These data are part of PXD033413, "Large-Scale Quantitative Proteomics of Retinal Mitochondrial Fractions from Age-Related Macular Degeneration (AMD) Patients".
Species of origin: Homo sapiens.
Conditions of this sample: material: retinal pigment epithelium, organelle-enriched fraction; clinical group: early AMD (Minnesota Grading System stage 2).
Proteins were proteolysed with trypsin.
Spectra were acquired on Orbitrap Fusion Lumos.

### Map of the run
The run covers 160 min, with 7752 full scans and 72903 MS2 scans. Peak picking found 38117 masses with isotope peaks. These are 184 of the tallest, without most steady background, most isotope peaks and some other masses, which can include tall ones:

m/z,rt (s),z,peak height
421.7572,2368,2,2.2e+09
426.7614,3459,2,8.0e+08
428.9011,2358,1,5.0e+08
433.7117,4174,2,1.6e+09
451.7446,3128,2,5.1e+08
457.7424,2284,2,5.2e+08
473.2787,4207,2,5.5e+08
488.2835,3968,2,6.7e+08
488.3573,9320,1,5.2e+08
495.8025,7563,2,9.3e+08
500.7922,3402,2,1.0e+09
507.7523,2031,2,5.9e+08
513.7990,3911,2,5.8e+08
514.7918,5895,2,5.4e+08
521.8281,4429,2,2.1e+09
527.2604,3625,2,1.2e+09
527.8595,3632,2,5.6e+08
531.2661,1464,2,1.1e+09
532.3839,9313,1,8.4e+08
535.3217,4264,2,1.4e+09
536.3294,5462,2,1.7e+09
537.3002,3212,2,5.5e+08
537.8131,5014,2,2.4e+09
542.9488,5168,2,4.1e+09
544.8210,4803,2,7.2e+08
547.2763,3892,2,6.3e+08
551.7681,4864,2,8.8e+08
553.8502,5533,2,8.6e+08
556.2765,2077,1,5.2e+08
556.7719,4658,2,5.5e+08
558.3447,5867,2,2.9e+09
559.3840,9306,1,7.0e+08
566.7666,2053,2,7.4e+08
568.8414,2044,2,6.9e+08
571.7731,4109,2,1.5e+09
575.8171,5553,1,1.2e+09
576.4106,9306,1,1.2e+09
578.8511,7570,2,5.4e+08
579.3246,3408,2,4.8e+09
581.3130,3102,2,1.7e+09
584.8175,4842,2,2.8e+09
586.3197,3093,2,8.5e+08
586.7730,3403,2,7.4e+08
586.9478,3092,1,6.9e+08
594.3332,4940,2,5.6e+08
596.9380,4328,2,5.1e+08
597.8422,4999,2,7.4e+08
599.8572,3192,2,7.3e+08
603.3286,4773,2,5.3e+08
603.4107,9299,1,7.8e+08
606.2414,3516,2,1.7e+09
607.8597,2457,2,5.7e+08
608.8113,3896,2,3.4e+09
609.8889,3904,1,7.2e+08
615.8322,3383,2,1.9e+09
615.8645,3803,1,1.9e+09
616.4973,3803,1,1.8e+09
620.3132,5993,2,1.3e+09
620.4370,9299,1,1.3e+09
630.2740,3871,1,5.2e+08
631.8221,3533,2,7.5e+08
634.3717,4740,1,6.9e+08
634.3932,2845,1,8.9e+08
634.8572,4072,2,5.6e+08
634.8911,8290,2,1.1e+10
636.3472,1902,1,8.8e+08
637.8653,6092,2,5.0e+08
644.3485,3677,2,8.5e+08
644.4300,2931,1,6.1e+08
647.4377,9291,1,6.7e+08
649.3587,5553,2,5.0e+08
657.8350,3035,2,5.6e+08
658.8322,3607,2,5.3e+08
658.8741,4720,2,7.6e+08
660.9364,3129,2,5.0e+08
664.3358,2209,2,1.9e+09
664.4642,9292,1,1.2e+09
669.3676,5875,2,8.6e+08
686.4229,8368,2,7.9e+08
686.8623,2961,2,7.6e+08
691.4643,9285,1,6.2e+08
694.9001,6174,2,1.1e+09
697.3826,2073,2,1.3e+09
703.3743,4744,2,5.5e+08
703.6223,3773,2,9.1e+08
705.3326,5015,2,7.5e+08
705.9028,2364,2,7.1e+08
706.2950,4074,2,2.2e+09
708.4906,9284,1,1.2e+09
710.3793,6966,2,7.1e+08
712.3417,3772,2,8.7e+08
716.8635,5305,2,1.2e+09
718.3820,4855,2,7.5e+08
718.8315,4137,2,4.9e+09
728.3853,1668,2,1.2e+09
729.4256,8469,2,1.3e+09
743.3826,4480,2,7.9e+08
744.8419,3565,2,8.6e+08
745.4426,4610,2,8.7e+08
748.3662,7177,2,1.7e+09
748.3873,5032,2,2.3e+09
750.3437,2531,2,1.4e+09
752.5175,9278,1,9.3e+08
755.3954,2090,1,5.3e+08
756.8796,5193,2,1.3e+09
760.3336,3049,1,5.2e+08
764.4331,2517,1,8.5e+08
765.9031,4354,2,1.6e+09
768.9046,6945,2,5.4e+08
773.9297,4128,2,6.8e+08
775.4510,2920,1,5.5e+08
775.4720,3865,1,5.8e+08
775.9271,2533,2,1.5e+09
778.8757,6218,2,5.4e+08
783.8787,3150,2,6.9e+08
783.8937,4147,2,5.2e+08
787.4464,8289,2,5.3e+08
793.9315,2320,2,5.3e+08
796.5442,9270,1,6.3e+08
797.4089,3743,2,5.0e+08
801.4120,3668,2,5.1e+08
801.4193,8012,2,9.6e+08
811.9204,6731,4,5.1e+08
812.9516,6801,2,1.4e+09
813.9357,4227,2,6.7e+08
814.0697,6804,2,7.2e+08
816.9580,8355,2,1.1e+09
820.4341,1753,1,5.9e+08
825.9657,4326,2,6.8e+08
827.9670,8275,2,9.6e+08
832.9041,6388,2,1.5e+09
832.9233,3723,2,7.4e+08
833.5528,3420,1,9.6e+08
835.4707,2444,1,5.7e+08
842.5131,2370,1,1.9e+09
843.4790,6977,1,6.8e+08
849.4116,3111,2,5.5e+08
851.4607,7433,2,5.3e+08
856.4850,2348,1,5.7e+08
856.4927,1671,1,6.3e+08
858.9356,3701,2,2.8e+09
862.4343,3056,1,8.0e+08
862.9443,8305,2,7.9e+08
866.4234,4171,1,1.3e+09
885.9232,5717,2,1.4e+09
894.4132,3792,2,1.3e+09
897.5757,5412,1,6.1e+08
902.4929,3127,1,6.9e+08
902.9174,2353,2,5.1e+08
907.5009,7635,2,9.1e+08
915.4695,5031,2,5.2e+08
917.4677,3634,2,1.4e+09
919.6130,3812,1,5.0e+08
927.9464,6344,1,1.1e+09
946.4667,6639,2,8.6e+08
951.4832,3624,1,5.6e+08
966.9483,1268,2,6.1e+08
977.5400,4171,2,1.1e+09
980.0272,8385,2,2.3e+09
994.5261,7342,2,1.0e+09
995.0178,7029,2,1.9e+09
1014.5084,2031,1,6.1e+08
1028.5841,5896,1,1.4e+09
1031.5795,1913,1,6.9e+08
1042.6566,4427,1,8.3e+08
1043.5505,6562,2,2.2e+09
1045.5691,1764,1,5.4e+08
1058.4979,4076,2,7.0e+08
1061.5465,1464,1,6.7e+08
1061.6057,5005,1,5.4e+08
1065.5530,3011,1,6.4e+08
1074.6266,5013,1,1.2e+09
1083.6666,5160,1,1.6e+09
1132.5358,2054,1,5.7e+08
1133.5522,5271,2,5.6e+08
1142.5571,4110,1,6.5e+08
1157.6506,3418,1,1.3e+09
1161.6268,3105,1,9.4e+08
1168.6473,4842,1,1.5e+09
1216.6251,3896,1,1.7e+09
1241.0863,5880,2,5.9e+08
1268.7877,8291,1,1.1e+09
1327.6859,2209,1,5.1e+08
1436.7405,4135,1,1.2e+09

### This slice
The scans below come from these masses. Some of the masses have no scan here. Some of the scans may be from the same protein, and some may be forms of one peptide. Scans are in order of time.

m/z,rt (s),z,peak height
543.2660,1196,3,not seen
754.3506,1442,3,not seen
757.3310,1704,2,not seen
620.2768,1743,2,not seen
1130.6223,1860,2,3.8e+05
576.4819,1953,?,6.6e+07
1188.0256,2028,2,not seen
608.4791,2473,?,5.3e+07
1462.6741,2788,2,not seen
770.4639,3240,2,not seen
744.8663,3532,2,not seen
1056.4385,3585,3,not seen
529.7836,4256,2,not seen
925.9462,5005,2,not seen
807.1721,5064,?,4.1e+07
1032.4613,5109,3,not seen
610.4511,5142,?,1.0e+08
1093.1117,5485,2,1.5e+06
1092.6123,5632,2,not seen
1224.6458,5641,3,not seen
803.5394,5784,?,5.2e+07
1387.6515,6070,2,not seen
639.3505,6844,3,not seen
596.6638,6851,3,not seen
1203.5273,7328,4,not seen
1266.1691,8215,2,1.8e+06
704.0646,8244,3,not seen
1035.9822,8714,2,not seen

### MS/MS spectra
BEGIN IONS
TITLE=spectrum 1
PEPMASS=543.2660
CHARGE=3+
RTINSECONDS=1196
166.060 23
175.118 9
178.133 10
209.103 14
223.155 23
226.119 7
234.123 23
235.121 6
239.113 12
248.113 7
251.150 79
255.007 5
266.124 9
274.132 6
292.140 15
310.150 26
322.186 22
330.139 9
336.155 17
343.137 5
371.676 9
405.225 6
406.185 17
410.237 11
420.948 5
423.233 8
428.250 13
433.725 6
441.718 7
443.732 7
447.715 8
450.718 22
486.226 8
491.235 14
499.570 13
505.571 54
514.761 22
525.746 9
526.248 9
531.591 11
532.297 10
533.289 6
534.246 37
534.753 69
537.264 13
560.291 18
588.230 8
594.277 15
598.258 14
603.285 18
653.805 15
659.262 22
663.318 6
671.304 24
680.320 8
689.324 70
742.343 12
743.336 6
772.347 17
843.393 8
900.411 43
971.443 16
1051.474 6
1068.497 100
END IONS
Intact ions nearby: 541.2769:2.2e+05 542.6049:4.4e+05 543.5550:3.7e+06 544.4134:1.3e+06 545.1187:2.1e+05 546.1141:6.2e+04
Assigned peaks: {"y1 +R": 175.118, "y3 +AC[Carbamidomethyl]": 406.185, "y4 +Q": 534.246, "y5 +H": 671.304, "y5 2+": 336.155, "y6 +A": 742.343, "y6 2+": 371.676, "y7 +T": 843.393, "y8 +G": 900.411, "y9 +A": 971.443, "y9 2+": 486.226, "y10 +P": 1068.497, "y10 2+": 534.753, "y11 2+ +H": 603.285, "y12 2+ +T": 653.805, "y13 2+ +A": 689.324, "y14 3+ +H": 505.571, "b2 +LH": 251.150, "b3 +A": 322.186, "b4 +T": 423.233, "b5 +H": 560.291, "b9 2+": 443.732, "y10-NH3": 1051.474, "y10-H2O 2+": 525.746, "y10-NH3 2+": 526.248, "y11-H2O 2+": 594.277, "y13-H2O 2+": 680.320, "b4-H2O": 405.225, "a2": 223.155, "a5": 532.297, "p-H2O 3+": 537.264, "HA internal": 209.103, "PAG internal": 226.119, "TH internal": 239.113, "HQ internal": 266.124, "HAT-H2O internal": 292.140, "HAT internal": 310.150}
Best candidate: LHATHPAGTAHQAC[Carbamidomethyl]R
ID confidence: almost certain
Protein: Transmembrane protein 132A (TMEM132A, Q24JP5)

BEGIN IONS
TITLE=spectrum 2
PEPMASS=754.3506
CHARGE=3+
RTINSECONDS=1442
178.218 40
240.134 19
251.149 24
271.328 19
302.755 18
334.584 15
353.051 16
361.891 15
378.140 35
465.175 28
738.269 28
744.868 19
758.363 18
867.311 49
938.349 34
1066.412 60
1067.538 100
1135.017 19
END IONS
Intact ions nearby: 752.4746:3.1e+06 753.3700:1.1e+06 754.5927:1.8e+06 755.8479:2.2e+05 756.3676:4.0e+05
Assigned peaks: {"y10": 1067.538, "b3 +[Gln->pyro-Glu]-QEH": 378.140, "b4 +S": 465.175, "b7 +GSE": 738.269, "b8 +E": 867.311, "b9 +A": 938.349, "b10 +Q": 1066.412}
Best candidate: [Gln->pyro-Glu]-QEHSGSEEAQKPNLEGSVSHK
ID confidence: highly likely
Protein: Peroxisome assembly protein 26 (PEX26, Q7Z412)

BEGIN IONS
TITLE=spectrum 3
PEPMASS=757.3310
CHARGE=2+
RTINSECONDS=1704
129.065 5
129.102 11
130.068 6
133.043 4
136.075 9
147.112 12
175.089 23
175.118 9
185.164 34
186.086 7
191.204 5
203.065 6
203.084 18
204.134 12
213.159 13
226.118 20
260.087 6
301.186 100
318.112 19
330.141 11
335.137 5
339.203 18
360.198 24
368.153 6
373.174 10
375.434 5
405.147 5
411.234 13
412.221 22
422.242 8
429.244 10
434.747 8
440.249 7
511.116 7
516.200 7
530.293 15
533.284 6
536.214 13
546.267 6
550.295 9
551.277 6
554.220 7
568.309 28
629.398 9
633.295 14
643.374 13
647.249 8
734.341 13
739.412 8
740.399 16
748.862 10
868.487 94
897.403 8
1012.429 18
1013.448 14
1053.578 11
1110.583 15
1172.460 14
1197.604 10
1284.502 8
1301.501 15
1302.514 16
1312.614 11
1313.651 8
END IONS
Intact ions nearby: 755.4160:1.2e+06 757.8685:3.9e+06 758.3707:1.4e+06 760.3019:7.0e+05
Assigned peaks: {"y1 +R": 175.118, "y3 +GQ": 360.198, "y5 +AD": 546.267, "y6 +S": 633.295, "y7 +T": 734.341, "y8 +Y": 897.403, "y9 +S[Formyl]": 1012.429, "y10 +C[Carbamidomethyl]": 1172.460, "y11 +E": 1301.501, "b2 +VI": 213.159, "a2": 185.164, "Imm-C(cam)": 133.043, "Imm-Y": 136.075, "y11 M+1": 1302.514}
Best candidate: VIEC[Carbamidomethyl]S[Formyl]YTSADGQR
ID confidence: highly likely
Protein: 7-dehydrocholesterol reductase (DHCR7, Q9UBM7)

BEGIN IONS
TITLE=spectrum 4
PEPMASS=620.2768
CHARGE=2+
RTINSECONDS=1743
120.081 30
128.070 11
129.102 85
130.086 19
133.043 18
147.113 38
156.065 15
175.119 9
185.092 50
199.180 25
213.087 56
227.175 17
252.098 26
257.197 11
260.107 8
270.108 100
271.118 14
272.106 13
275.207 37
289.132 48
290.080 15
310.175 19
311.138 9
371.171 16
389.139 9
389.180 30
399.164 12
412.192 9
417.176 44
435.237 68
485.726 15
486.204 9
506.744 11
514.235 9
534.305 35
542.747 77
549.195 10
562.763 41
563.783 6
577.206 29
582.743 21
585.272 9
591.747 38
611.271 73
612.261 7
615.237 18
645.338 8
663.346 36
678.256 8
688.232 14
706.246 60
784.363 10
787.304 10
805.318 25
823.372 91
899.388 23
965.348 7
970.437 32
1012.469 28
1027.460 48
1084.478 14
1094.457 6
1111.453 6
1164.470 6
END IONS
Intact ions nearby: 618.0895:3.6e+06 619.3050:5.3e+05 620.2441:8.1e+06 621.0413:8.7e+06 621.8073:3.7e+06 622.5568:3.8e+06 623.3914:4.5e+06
Assigned peaks: none made
Best candidate: no peptide assigned

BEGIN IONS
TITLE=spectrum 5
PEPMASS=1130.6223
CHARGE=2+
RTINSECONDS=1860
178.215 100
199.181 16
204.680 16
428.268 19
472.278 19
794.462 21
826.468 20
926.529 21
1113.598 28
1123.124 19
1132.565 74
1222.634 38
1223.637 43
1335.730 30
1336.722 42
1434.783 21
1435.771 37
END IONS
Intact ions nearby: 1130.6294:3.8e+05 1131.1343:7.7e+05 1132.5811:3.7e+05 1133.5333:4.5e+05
Assigned peaks: {"y4": 428.268, "y7 +KHT": 794.462, "y11": 1222.634, "y12 +I": 1335.730, "y13 +V": 1434.783, "b8": 826.468, "a2": 199.181, "y11 M+1": 1223.637, "y12 M+1": 1336.722}
Best candidate: IIAGDKEVVIAQNDKHTGPVR
ID confidence: highly likely
Protein: Protein transport protein Sec31A (SEC31A, O94979)

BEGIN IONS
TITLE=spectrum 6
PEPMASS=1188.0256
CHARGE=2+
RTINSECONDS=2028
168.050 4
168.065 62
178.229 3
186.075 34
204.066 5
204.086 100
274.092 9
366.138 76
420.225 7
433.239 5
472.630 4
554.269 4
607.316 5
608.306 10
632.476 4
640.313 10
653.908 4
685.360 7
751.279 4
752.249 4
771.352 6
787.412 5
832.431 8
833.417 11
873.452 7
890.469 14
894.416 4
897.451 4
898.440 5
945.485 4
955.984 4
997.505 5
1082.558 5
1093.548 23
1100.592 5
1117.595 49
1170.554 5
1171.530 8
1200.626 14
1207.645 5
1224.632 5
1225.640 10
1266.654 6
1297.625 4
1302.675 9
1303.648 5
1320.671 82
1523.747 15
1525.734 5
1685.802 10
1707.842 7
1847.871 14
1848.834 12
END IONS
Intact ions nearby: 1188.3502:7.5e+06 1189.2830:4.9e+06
Assigned peaks: {"y4": 433.239, "y8": 890.469, "b6": 685.360, "y8-NH3": 873.452, "b8-NH3": 897.451, "ox HexNAc-2H2O": 168.065, "ox HexNAc-H2O": 186.075, "ox HexNAc": 204.086, "ox HexHexNAc": 366.138, "Y0": 1117.595, "Y1": 1320.671, "Y2": 1523.747, "Y3": 1685.802, "Y4": 1847.871}
Best candidate: VQPFN[Glycan:HexNAc3Hex4]VTQGK
ID confidence: highly likely
Protein: Lysosome-associated membrane glycoprotein 2 (LAMP2, P13473)

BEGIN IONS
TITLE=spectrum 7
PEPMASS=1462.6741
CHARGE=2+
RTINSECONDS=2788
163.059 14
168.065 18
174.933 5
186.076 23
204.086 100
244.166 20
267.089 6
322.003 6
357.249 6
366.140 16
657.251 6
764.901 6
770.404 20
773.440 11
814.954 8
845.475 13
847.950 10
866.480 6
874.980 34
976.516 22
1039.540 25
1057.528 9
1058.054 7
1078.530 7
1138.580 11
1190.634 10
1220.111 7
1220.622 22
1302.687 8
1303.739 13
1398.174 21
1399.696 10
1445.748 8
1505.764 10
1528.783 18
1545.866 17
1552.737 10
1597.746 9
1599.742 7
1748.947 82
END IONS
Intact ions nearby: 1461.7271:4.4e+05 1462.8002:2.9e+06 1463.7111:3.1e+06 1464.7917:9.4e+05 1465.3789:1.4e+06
Assigned peaks: {"y2 +PK": 244.166, "y3 +L": 357.249, "y8": 845.475, "y9 +M": 976.516, "y11 +TL": 1190.634, "y12 +L": 1303.739, "ox HexNAc-2H2O": 168.065, "ox HexNAc-H2O": 186.076, "ox HexNAc": 204.086, "ox HexHexNAc": 366.140, "Y0 2+": 773.440, "Y1 2+": 874.980, "Y3 2+": 1057.528, "Y4 2+": 1138.580, "Y0": 1545.866, "Y1": 1748.947}
Best candidate: KN[Glycan:HexNAc2Hex6]LTLMATTSQLPK
ID confidence: highly likely
Protein: Lysosomal acid phosphatase (ACP2, P11117)

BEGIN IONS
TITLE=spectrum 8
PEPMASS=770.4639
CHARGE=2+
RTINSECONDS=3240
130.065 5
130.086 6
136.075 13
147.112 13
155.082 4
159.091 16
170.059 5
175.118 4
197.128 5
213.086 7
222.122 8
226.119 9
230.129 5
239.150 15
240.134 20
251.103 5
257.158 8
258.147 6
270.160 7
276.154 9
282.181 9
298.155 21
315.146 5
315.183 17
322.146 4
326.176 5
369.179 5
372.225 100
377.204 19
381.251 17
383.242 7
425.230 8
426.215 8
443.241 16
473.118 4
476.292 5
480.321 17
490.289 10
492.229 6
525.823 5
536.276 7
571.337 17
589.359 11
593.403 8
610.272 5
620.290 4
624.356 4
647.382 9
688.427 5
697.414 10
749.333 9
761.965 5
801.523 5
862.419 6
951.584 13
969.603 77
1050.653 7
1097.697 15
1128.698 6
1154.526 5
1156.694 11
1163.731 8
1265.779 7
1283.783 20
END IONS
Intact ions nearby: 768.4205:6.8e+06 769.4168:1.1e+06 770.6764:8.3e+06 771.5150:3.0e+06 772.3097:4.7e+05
Assigned peaks: {"y1 +K": 147.112, "y2 +E": 276.154, "y3 +T": 377.204, "y4 +L": 490.289, "y5 +V": 589.359, "y6 +V": 688.427, "y7 +L": 801.523, "y9 +PA": 969.603, "y10 +K": 1097.697, "y11 +W": 1283.783, "b2 +KQ": 257.158, "b3 +W": 443.241, "b4 +K": 571.337, "b8": 951.584, "b8 2+": 476.292, "b9 +V": 1050.653, "b9 2+": 525.823, "b10 +L": 1163.731, "b12 2+ +TE": 697.414, "y1-NH3": 130.086, "y2-H2O": 258.147, "y11-H2O": 1265.779, "b2-H2O": 239.150, "b2-NH3": 240.134, "b3-H2O": 425.230, "b3-NH3": 426.215, "p-NH3 2+": 761.965, "PAL internal": 282.181, "QW internal": 315.146, "WK internal": 315.183, "PALV internal": 381.251, "PALVV internal": 480.321, "PALVVL internal": 593.403, "Imm-W": 159.091}
Best candidate: KQWKPALVVLTEK
ID confidence: almost certain
Protein: Beta-1-syntrophin (SNTB1, Q13884)

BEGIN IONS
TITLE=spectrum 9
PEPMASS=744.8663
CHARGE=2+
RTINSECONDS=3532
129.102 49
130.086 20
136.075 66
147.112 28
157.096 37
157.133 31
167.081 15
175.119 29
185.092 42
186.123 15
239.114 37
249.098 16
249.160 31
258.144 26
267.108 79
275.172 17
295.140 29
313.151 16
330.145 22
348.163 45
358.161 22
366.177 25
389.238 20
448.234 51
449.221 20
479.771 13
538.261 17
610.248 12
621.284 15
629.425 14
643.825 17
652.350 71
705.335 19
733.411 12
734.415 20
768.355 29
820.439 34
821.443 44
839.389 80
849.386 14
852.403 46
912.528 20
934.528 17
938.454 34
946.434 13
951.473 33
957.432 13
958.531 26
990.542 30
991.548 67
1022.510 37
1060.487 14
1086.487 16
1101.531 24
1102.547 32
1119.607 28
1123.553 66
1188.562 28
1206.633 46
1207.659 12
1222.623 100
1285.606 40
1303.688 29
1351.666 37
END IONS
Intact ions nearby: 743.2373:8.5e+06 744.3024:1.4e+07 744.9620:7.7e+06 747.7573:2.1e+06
Assigned peaks: {"y1 +R": 175.119, "y4 +AMA": 448.234, "y7 +AAD": 705.335, "y8 +F": 852.403, "y9 +V": 951.473, "y10 +A": 1022.510, "y11 +T": 1123.553, "y12 +V": 1222.623, "y13 +E": 1351.666, "b2 +HE": 267.108, "b3 +V": 366.177, "b5 +TA": 538.261, "b2-H2O": 249.098, "b3-H2O": 348.163, "a2": 239.114}
Best candidate: HEVTAVFAADAMAR
ID confidence: almost certain
Protein: 2-hydroxyacyl-CoA lyase 2 (ILVBL, A1L0T0)

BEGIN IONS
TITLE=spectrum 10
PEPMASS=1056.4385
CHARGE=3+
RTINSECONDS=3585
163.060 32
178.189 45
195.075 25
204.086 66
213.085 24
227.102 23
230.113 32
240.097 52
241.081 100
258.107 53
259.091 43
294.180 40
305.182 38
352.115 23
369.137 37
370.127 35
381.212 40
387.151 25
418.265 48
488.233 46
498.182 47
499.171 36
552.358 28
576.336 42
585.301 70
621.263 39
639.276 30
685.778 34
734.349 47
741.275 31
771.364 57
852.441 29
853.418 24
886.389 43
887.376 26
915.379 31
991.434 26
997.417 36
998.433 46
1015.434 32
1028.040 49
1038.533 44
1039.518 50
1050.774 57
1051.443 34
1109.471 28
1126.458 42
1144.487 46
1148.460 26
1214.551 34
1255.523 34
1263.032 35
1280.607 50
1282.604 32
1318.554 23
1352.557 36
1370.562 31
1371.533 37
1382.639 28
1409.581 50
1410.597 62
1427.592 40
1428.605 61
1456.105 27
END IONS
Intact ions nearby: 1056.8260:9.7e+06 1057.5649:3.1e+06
Assigned peaks: none made
Best candidate: unassigned

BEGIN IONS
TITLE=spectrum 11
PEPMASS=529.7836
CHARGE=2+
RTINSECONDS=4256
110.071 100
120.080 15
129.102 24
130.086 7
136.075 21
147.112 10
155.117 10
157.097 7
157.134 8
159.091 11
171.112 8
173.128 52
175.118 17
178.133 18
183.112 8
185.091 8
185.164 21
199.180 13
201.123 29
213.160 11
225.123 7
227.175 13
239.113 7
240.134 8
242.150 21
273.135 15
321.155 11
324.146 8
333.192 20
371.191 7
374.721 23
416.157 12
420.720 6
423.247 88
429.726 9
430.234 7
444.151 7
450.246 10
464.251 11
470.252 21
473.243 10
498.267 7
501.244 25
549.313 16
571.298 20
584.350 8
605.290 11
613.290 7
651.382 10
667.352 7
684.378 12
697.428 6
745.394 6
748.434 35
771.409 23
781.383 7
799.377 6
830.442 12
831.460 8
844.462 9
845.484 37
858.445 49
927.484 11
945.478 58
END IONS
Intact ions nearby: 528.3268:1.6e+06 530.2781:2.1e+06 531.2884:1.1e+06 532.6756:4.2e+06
Assigned peaks: {"y1 +K": 147.112, "y2 +W": 333.192, "y3 +H": 470.252, "y4 +T": 571.298, "y5 +L": 684.378, "y6 +S": 771.409, "y7 +S": 858.445, "y7 2+": 429.726, "y8 +S": 945.478, "y8 2+": 473.243, "b2 +LS": 201.123, "y1-H2O": 129.102, "y1-NH3": 130.086, "y5-NH3": 667.352, "y7-H2O 2+": 420.720, "b2-H2O": 183.112, "a2": 173.128, "TH internal": 239.113, "HW internal": 324.146, "Imm-H": 110.071, "Imm-W": 159.091}
Best candidate: LSSSLTHWK
ID confidence: almost certain
Protein: Ragulator complex protein LAMTOR1 (LAMTOR1, Q6IAA8)

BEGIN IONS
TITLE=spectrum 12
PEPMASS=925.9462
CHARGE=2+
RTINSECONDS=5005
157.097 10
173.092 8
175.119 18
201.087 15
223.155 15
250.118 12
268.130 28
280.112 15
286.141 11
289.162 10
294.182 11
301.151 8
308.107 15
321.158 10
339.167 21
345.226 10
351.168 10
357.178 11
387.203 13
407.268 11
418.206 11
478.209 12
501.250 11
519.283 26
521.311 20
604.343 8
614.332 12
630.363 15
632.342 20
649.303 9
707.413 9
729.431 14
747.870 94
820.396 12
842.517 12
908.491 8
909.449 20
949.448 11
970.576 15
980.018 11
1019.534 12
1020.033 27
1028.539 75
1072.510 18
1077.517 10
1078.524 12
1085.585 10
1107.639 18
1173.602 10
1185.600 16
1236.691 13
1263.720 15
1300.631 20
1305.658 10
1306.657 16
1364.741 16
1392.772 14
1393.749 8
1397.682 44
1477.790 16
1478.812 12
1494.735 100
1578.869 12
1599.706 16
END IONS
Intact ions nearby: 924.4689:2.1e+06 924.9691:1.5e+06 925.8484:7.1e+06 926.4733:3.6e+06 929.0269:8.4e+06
Assigned peaks: {"y1 +R": 175.119, "y5": 519.283, "y8 +FQD": 909.449, "y9 +Y": 1072.510, "y10 +L": 1185.600, "y11 +D": 1300.631, "y12 +P": 1397.682, "y13 +P": 1494.735, "y13 2+": 747.870, "b3 +SPT": 286.141, "b4 +A": 357.178, "b3-H2O": 268.130, "b4-H2O": 339.167, "a2": 157.097}
Best candidate: SPTAPPDLYFQDSGLSR
ID confidence: almost certain
Protein: Monoacylglycerol lipase ABHD2 (ABHD2, P08910)

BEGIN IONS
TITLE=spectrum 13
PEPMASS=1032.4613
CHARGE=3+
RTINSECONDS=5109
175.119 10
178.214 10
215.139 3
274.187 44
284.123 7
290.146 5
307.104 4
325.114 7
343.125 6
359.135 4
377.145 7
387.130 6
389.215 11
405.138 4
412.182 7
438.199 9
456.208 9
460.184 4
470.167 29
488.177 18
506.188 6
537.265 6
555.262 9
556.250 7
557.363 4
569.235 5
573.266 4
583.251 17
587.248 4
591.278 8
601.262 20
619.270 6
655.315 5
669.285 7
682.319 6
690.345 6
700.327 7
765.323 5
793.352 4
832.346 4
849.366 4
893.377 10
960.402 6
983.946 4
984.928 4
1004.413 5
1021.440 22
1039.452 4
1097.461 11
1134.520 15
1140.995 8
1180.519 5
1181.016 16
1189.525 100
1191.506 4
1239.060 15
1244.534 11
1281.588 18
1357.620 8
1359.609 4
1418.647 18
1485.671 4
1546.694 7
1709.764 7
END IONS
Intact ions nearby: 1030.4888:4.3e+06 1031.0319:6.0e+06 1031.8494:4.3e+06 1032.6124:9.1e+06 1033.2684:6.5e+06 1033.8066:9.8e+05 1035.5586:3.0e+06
Assigned peaks: {"y1 +R": 175.119, "y2 +V": 274.187, "y3 +D": 389.215, "y6 +C[Carbamidomethyl]TD": 765.323, "y7 +Q": 893.377, "y8 +Q": 1021.440, "y9 +I": 1134.520, "y10 +F": 1281.588, "y11 +H": 1418.647, "y12 +Q": 1546.694, "y13 +Y": 1709.764, "y16 2+ +GAE": 983.946, "y19 2+ +GEQ": 1140.995, "y20 2+ +P": 1189.525, "y21 2+ +V": 1239.060, "b4": 405.138, "b5 +T": 506.188, "b6 +I": 619.270, "y8-NH3": 1004.413, "y17-NH3 2+": 1039.452, "y20-H2O 2+": 1180.519, "y20-NH3 2+": 1181.016, "b4-H2O": 387.130, "b5-H2O": 488.177, "b6-H2O": 601.262, "b7-H2O": 700.327, "a4": 377.145, "a6": 591.278, "TI internal": 215.139, "PGE internal": 284.123, "D[Dehydrated]GST internal": 343.125, "PGEQ internal": 412.182}
Best candidate: YD[Dehydrated]GSTIVPGEQGAEYQHFIQQC[Carbamidomethyl]TDDVR
ID confidence: more likely than not
Next best: YDGS[Dehydrated]TIVPGEQGAEYQHFIQQC[Carbamidomethyl]TDDVR, less likely
Protein: Coactosin-like protein (COTL1, Q14019)

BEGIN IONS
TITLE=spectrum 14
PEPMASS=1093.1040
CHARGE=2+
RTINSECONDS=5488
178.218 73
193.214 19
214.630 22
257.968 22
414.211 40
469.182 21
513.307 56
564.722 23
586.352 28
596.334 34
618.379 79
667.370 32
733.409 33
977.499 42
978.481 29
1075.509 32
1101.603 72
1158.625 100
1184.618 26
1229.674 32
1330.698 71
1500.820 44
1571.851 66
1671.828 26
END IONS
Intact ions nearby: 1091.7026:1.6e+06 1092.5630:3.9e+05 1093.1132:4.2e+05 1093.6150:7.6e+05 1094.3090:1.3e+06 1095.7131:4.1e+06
Assigned peaks: {"y6": 618.379, "y7 +N[Deamidated]": 733.409, "y11": 1101.603, "y12 +G": 1158.625, "y13 +A": 1229.674, "y14 +T": 1330.698, "y16 +AV": 1500.820, "y17 +A": 1571.851, "b7-H2O": 596.334, "b8-H2O": 667.370}
Best candidate: LSGTVGVAAVTAGPGLTN[Deamidated]TVTAVK
ID confidence: highly likely
Protein: 2-hydroxyacyl-CoA lyase 2 (ILVBL, A1L0T0)

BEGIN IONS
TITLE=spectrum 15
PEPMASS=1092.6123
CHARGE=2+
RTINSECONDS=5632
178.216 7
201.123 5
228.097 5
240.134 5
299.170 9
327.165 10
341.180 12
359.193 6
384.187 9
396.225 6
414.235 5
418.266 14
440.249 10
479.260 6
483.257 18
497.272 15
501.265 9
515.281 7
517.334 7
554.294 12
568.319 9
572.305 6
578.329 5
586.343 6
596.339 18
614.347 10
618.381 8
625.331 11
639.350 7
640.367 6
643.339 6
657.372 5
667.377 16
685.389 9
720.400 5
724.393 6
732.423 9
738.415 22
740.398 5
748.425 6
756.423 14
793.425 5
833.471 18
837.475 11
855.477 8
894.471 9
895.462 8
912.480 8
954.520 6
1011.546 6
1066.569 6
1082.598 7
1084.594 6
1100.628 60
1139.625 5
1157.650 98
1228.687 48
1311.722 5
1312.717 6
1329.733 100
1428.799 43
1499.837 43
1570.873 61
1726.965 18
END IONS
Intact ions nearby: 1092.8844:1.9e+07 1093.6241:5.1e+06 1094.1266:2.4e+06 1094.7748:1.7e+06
Relative to scan 14, the neutral mass is about 0.98 Da lighter. The peaks in common include scan 14's y6. Moved by the same mass: that scan's y7 to 732.423, y11 to 1100.628, y12 to 1157.650, y13 to 1228.687, y14 to 1329.733.
Assigned peaks: {"y4": 418.266, "y5 +V": 517.334, "y6 +T": 618.381, "y7 +N": 732.423, "y8 +T": 833.471, "y11 +PGL": 1100.628, "y12 +G": 1157.650, "y13 +A": 1228.687, "y14 +T": 1329.733, "y15 +V": 1428.799, "y16 +A": 1499.837, "y17 +A": 1570.873, "y19 +GV": 1726.965, "b2 +LS": 201.123, "b4 +GT": 359.193, "b6 +VG": 515.281, "b7 +V": 614.347, "b8 +A": 685.389, "b9 +A": 756.423, "b13": 1084.594, "y14-H2O": 1311.722, "y14-NH3": 1312.717, "b3-H2O": 240.134, "b4-H2O": 341.180, "b5-H2O": 440.249, "b6-H2O": 497.272, "b7-H2O": 596.339, "b8-H2O": 667.377, "b9-H2O": 738.415, "b10-H2O": 837.475, "GVAA internal": 299.170, "TAGP internal": 327.165, "PGLTN internal": 483.257}
Best candidate: LSGTVGVAAVTAGPGLTNTVTAVK
ID confidence: almost certain
Protein: 2-hydroxyacyl-CoA lyase 2 (ILVBL, A1L0T0)

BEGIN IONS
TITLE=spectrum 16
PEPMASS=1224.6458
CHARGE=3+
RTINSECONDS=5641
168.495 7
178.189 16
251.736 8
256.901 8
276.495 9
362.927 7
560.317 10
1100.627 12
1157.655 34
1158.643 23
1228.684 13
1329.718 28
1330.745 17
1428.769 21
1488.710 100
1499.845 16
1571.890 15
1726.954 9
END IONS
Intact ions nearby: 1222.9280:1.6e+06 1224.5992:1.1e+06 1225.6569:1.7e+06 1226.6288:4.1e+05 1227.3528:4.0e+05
Assigned peaks: {"y11": 1100.627, "y12 +G": 1157.655, "y13 +A": 1228.684, "y14 +T": 1329.718, "y16 +AV": 1499.845, "y19 +GVA": 1726.954}
Best candidate: HEVTAVFAADAM[Oxidation]ARLSGTVGVAAVTAGPGLTNTVTAVK isolated at M+2
ID confidence: about even
Protein: 2-hydroxyacyl-CoA lyase 2 (ILVBL, A1L0T0), if the peptide is right

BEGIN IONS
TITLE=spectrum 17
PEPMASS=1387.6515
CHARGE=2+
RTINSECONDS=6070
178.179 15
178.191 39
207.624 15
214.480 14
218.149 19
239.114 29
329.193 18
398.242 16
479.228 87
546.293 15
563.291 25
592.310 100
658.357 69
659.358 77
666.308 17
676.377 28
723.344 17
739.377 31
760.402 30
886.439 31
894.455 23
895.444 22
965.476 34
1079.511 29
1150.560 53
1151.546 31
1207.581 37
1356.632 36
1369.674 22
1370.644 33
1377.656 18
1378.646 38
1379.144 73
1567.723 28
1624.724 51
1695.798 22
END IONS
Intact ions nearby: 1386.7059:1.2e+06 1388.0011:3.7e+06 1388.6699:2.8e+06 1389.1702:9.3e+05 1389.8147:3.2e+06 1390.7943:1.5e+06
Assigned peaks: {"y2 +AK": 218.149, "y4 +C[Carbamidomethyl]T": 479.228, "y5 +I": 592.310, "y6 +F": 739.377, "y7 +F": 886.439, "y12": 1356.632, "y14 +PN": 1567.723, "y15 +G": 1624.724, "y16 +A": 1695.798, "b2 +HT": 239.114, "b6": 563.291, "b7 +L": 676.377, "b9 +SM": 894.455, "b10 +A": 965.476, "b11 +N": 1079.511, "b12 +A": 1150.560, "b13 +G": 1207.581, "b7-H2O": 658.357, "p-H2O 2+": 1378.646, "p-NH3 2+": 1379.144}
Best candidate: HTGPGILSMANAGPNTN[Ammonia-loss]GSQFFIC[Carbamidomethyl]TAK
ID confidence: less likely
Next best: HTGPGILSMANAGPN[Ammonia-loss]TNGSQFFIC[Carbamidomethyl]TAK, less likely; HTGPGILSMANAGPNTNGSQ[Ammonia-loss]FFIC[Carbamidomethyl]TAK, less likely
Protein: Peptidyl-prolyl cis-trans isomerase A (PPIA, P62937), if the peptide is right

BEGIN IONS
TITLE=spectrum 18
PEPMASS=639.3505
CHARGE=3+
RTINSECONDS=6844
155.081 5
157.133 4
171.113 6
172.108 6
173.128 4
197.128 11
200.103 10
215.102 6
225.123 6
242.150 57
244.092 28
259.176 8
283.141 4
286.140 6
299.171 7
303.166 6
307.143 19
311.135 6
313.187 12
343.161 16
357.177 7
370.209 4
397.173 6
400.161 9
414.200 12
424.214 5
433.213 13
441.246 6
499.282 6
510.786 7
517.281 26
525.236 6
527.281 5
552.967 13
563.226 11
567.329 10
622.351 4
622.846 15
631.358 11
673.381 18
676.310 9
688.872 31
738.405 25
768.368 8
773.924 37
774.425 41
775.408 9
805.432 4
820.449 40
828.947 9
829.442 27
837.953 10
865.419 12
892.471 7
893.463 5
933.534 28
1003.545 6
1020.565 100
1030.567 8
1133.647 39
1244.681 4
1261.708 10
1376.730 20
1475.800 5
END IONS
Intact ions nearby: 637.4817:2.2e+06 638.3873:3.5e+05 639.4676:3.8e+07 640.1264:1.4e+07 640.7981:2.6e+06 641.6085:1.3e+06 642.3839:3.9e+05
Assigned peaks: {"y2 +C[Carbamidomethyl]K": 307.143, "y4 +PL": 517.281, "y5 +R": 673.381, "y6 +F": 820.449, "y7 +L": 933.534, "y8 +S": 1020.565, "y8 2+": 510.786, "y9 +L": 1133.647, "y9 2+": 567.329, "y10 +Q": 1261.708, "y10 2+": 631.358, "y11 +D": 1376.730, "y11 2+": 688.872, "y12 +V": 1475.800, "y12 2+": 738.405, "y13 2+ +A": 773.924, "y14 2+ +Q": 837.953, "b3 +GAL": 242.150, "b4 +Q": 370.209, "b5 +A": 441.246, "y8-NH3": 1003.545, "y10-NH3": 1244.681, "y10-H2O 2+": 622.351, "y10-NH3 2+": 622.846, "y14-H2O 2+": 828.947, "y14-NH3 2+": 829.442, "AV internal": 171.113, "QA-CO internal": 172.108, "QA internal": 200.103, "VD internal": 215.102, "DQ internal": 244.092, "AVD internal": 286.140, "QAV internal": 299.171, "ALQ internal": 313.187, "VDQ internal": 343.161, "DQL internal": 357.177, "QAVD internal": 414.200, "y13 2+ M+1": 774.425}
Best candidate: GALQAVDQLSLFRPLC[Carbamidomethyl]K
ID confidence: almost certain
Protein: 2-hydroxyacyl-CoA lyase 2 (ILVBL, A1L0T0)
Looks chimeric with: DFHYIVFGAPGTYNWK, 3+, precursor 638.98. Ions: b3 400.161, b4 563.226, b5 676.310, y6 768.368, y7 865.419

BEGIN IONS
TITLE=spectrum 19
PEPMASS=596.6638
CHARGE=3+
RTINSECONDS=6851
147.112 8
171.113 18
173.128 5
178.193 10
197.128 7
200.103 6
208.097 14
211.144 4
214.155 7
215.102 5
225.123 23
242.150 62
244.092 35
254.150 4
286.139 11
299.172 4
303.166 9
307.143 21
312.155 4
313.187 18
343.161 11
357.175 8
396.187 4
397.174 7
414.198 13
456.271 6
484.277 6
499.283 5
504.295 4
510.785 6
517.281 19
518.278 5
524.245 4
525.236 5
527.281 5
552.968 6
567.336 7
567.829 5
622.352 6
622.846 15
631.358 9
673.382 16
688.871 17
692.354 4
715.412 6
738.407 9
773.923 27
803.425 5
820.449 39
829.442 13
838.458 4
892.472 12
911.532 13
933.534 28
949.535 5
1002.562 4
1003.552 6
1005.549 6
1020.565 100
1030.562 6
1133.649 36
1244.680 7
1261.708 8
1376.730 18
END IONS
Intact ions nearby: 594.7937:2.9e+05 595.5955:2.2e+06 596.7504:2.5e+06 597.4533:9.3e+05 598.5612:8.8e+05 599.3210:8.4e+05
Relative to scan 18, this peptide measures about 128.06 Da lighter. Shared peaks include scan 18's y8 2+, y9, y10, y10 2+, y11, y11 2+, y12 2+ and y13 2+. Moved by the same mass: scan 18's b4 to 242.150 (b2 here), b5 to 313.187 (b3 here).
Assigned peaks: {"y1 +K": 147.112, "y2 +C[Carbamidomethyl]": 307.143, "y4 +PL": 517.281, "y5 +R": 673.382, "y6 +F": 820.449, "y7 +L": 933.534, "y8 +S": 1020.565, "y8 2+": 510.785, "y9 +L": 1133.649, "y10 +Q": 1261.708, "y10 2+": 631.358, "y11 +D": 1376.730, "y11 2+": 688.871, "y12 2+ +V": 738.407, "y13 2+ +A": 773.923, "b2 +LQ": 242.150, "b3 +A": 313.187, "b5 +VD": 527.281, "y6-NH3": 803.425, "y8-H2O": 1002.562, "y10-NH3": 1244.680, "y10-H2O 2+": 622.352, "y10-NH3 2+": 622.846, "y14-NH3 2+": 829.442, "b2-NH3": 225.123, "a2": 214.155, "a5": 499.283, "AV internal": 171.113, "QA internal": 200.103, "PL internal": 211.144, "VD internal": 215.102, "DQ internal": 244.092, "AVD internal": 286.139, "QAV internal": 299.172, "VDQ internal": 343.161, "DQL internal": 357.175, "QAVD internal": 414.198, "SLFR internal": 504.295}
Best candidate: LQAVDQLSLFRPLC[Carbamidomethyl]K
ID confidence: almost certain
Protein: 2-hydroxyacyl-CoA lyase 2 (ILVBL, A1L0T0)

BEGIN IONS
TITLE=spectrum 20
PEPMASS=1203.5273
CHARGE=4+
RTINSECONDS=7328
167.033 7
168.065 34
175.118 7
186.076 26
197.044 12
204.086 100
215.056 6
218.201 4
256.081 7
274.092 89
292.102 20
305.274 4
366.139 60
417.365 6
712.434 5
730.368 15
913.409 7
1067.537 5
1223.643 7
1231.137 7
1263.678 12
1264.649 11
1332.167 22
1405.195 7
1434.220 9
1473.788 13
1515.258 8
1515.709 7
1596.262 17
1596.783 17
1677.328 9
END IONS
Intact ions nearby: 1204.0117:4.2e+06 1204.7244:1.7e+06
Assigned peaks: {"y1 +R": 175.118, "y6": 730.368, "y9 +HTV": 1067.537, "y11 +PV": 1263.678, "y13 +PI": 1473.788, "ox HexNAc-2H2O": 168.065, "ox HexNAc-H2O": 186.076, "ox HexNAc": 204.086, "ox NeuAc-H2O": 274.092, "ox NeuAc": 292.102, "ox HexHexNAc": 366.139, "Y1 2+": 1332.167, "Y1+Fuc 2+": 1405.195}
Best candidate: FNPN[Glycan:HexNAc4Hex5Fuc1NeuAc2]ISWQPIPVHTVPITEDR
ID confidence: highly likely
Protein: Lysosomal acid phosphatase (ACP2, P11117)

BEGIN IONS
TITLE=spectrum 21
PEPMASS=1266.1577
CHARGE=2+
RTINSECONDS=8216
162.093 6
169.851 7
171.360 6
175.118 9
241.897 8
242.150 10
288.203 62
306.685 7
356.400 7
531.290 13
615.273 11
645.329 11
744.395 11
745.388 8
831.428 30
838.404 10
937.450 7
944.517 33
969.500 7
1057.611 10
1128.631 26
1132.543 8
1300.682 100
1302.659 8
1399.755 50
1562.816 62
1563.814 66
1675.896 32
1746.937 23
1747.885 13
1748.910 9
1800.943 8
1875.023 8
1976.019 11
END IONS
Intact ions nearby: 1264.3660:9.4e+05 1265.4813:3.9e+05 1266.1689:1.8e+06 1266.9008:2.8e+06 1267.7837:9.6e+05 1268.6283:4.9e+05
Assigned peaks: {"y1 +R": 175.118, "y2 +L": 288.203, "y5 +GAD": 531.290, "y6 +N": 645.329, "y7 +V": 744.395, "y8 +S": 831.428, "y9 +L": 944.517, "y10 +I": 1057.611, "y11 +A": 1128.631, "y13 +GD": 1300.682, "y14 +V": 1399.755, "y15 +Y": 1562.816, "y16 +L": 1675.896, "y17 +A": 1746.937, "y18 +Q": 1875.023, "y19 +T": 1976.019, "b3 +GLA": 242.150, "b10": 969.500, "b9-H2O": 838.404, "y15 M+1": 1563.814}
Best candidate: GLAADQTQALYVGDAILSVNGADLR
ID confidence: almost certain
Protein: Beta-1-syntrophin (SNTB1, Q13884)

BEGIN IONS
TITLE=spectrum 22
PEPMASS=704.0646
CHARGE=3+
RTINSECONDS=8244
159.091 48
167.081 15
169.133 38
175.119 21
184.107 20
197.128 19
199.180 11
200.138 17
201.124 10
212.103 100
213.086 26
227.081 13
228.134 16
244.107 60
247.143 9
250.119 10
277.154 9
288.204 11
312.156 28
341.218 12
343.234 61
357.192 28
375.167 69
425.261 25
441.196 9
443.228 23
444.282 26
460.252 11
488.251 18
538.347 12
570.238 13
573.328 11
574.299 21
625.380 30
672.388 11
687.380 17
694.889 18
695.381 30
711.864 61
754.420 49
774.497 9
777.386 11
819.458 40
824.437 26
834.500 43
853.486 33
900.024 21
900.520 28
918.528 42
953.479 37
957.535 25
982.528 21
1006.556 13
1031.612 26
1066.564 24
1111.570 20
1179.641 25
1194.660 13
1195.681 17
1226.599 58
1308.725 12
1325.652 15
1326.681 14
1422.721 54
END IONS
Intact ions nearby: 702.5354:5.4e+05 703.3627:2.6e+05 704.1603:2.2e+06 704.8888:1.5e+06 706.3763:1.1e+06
Assigned peaks: {"y1 +R": 175.119, "y2 +L": 288.204, "y15 2+": 834.500, "y16 2+ +M": 900.024, "y17 2+ +D": 957.535, "b2 +VP": 197.128, "b3 +D": 312.156, "a2": 169.133, "y16 2+ M+1": 900.520}
Best candidate: VPDMPVRPGQLFSATLLLR
ID confidence: highly likely
Protein: Transmembrane protein 132A (TMEM132A, Q24JP5)

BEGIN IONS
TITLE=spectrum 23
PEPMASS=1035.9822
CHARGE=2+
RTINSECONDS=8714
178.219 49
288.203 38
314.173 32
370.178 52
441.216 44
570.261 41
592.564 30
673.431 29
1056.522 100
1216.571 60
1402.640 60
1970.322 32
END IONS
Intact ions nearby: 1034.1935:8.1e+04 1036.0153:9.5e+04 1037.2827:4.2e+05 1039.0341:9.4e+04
Assigned peaks: {"y2 +LR": 288.203, "y9": 1056.522, "y10 +C[Carbamidomethyl]": 1216.571, "y11 +W": 1402.640, "b3 +C[Pyro-carbamidomethyl]LI": 370.178, "b4 +A": 441.216, "b5 +E": 570.261, "IAE internal": 314.173}
Best candidate: C[Pyro-carbamidomethyl]LIAEVWC[Carbamidomethyl]PEADLQDLR
ID confidence: about even
Protein: V-type proton ATPase 116 kDa subunit a 2 (ATP6V0A2, Q9Y487), if the peptide is right

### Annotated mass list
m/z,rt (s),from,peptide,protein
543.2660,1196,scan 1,LHATHPAGTAHQAC[Carbamidomethyl]R,TMEM132A
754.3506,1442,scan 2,[Gln->pyro-Glu]-QEHSGSEEAQKPNLEGSVSHK,PEX26
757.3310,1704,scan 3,VIEC[Carbamidomethyl]S[Formyl]YTSADGQR,DHCR7
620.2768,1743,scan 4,no label,-
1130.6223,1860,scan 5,IIAGDKEVVIAQNDKHTGPVR,SEC31A
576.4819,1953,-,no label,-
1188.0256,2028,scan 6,VQPFN[Glycan:HexNAc3Hex4]VTQGK,LAMP2
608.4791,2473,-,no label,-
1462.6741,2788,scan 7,KN[Glycan:HexNAc2Hex6]LTLMATTSQLPK,ACP2
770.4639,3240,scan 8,KQWKPALVVLTEK,SNTB1
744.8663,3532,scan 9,HEVTAVFAADAMAR,ILVBL
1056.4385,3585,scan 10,no label,-
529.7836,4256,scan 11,LSSSLTHWK,LAMTOR1
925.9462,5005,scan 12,SPTAPPDLYFQDSGLSR,ABHD2
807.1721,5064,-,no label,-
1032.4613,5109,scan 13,YD[Dehydrated]GSTIVPGEQGAEYQHFIQQC[Carbamidomethyl]TDDVR (site uncertain),COTL1
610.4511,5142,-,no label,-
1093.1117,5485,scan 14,LSGTVGVAAVTAGPGLTN[Deamidated]TVTAVK,ILVBL
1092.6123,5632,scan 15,LSGTVGVAAVTAGPGLTNTVTAVK,ILVBL
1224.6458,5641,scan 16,HEVTAVFAADAM[Oxidation]ARLSGTVGVAAVTAGPGLTNTVTAVK isolated at M+2 (uncertain),"ILVBL, if the peptide is right"
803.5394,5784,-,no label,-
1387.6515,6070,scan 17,HTGPGILSMANAGPNTN[Ammonia-loss]GSQFFIC[Carbamidomethyl]TAK (only a guess),"PPIA, if the peptide is right"
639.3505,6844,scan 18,GALQAVDQLSLFRPLC[Carbamidomethyl]K,ILVBL
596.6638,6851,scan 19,LQAVDQLSLFRPLC[Carbamidomethyl]K,ILVBL
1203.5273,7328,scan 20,FNPN[Glycan:HexNAc4Hex5Fuc1NeuAc2]ISWQPIPVHTVPITEDR,ACP2
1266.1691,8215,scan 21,GLAADQTQALYVGDAILSVNGADLR,SNTB1
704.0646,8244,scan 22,VPDMPVRPGQLFSATLLLR,TMEM132A
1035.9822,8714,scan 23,C[Pyro-carbamidomethyl]LIAEVWC[Carbamidomethyl]PEADLQDLR (only a guess),"ATP6V0A2, if the peptide is right"

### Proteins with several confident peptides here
- Scans 1 and 22: 2 peptides of Transmembrane protein 132A (TMEM132A, Q24JP5). These scans cover residues 162-176 and 260-278 of its 1023 residues.
- Scans 7 and 20: 2 peptides of Lysosomal acid phosphatase (ACP2, P11117). These scans cover residues 130-150 and 266-279 of its 423 residues.
- Scans 8 and 21: 2 peptides of Beta-1-syntrophin (SNTB1, Q13884). These scans cover residues 145-169 and 339-351 of its 538 residues.
- Scans 9, 14, 15, 18 and 19: 4 peptides of 2-hydroxyacyl-CoA lyase 2 (ILVBL, A1L0T0). These scans cover residues 97-134 and 158-174 of its 632 residues. Scan 16 may belong here too.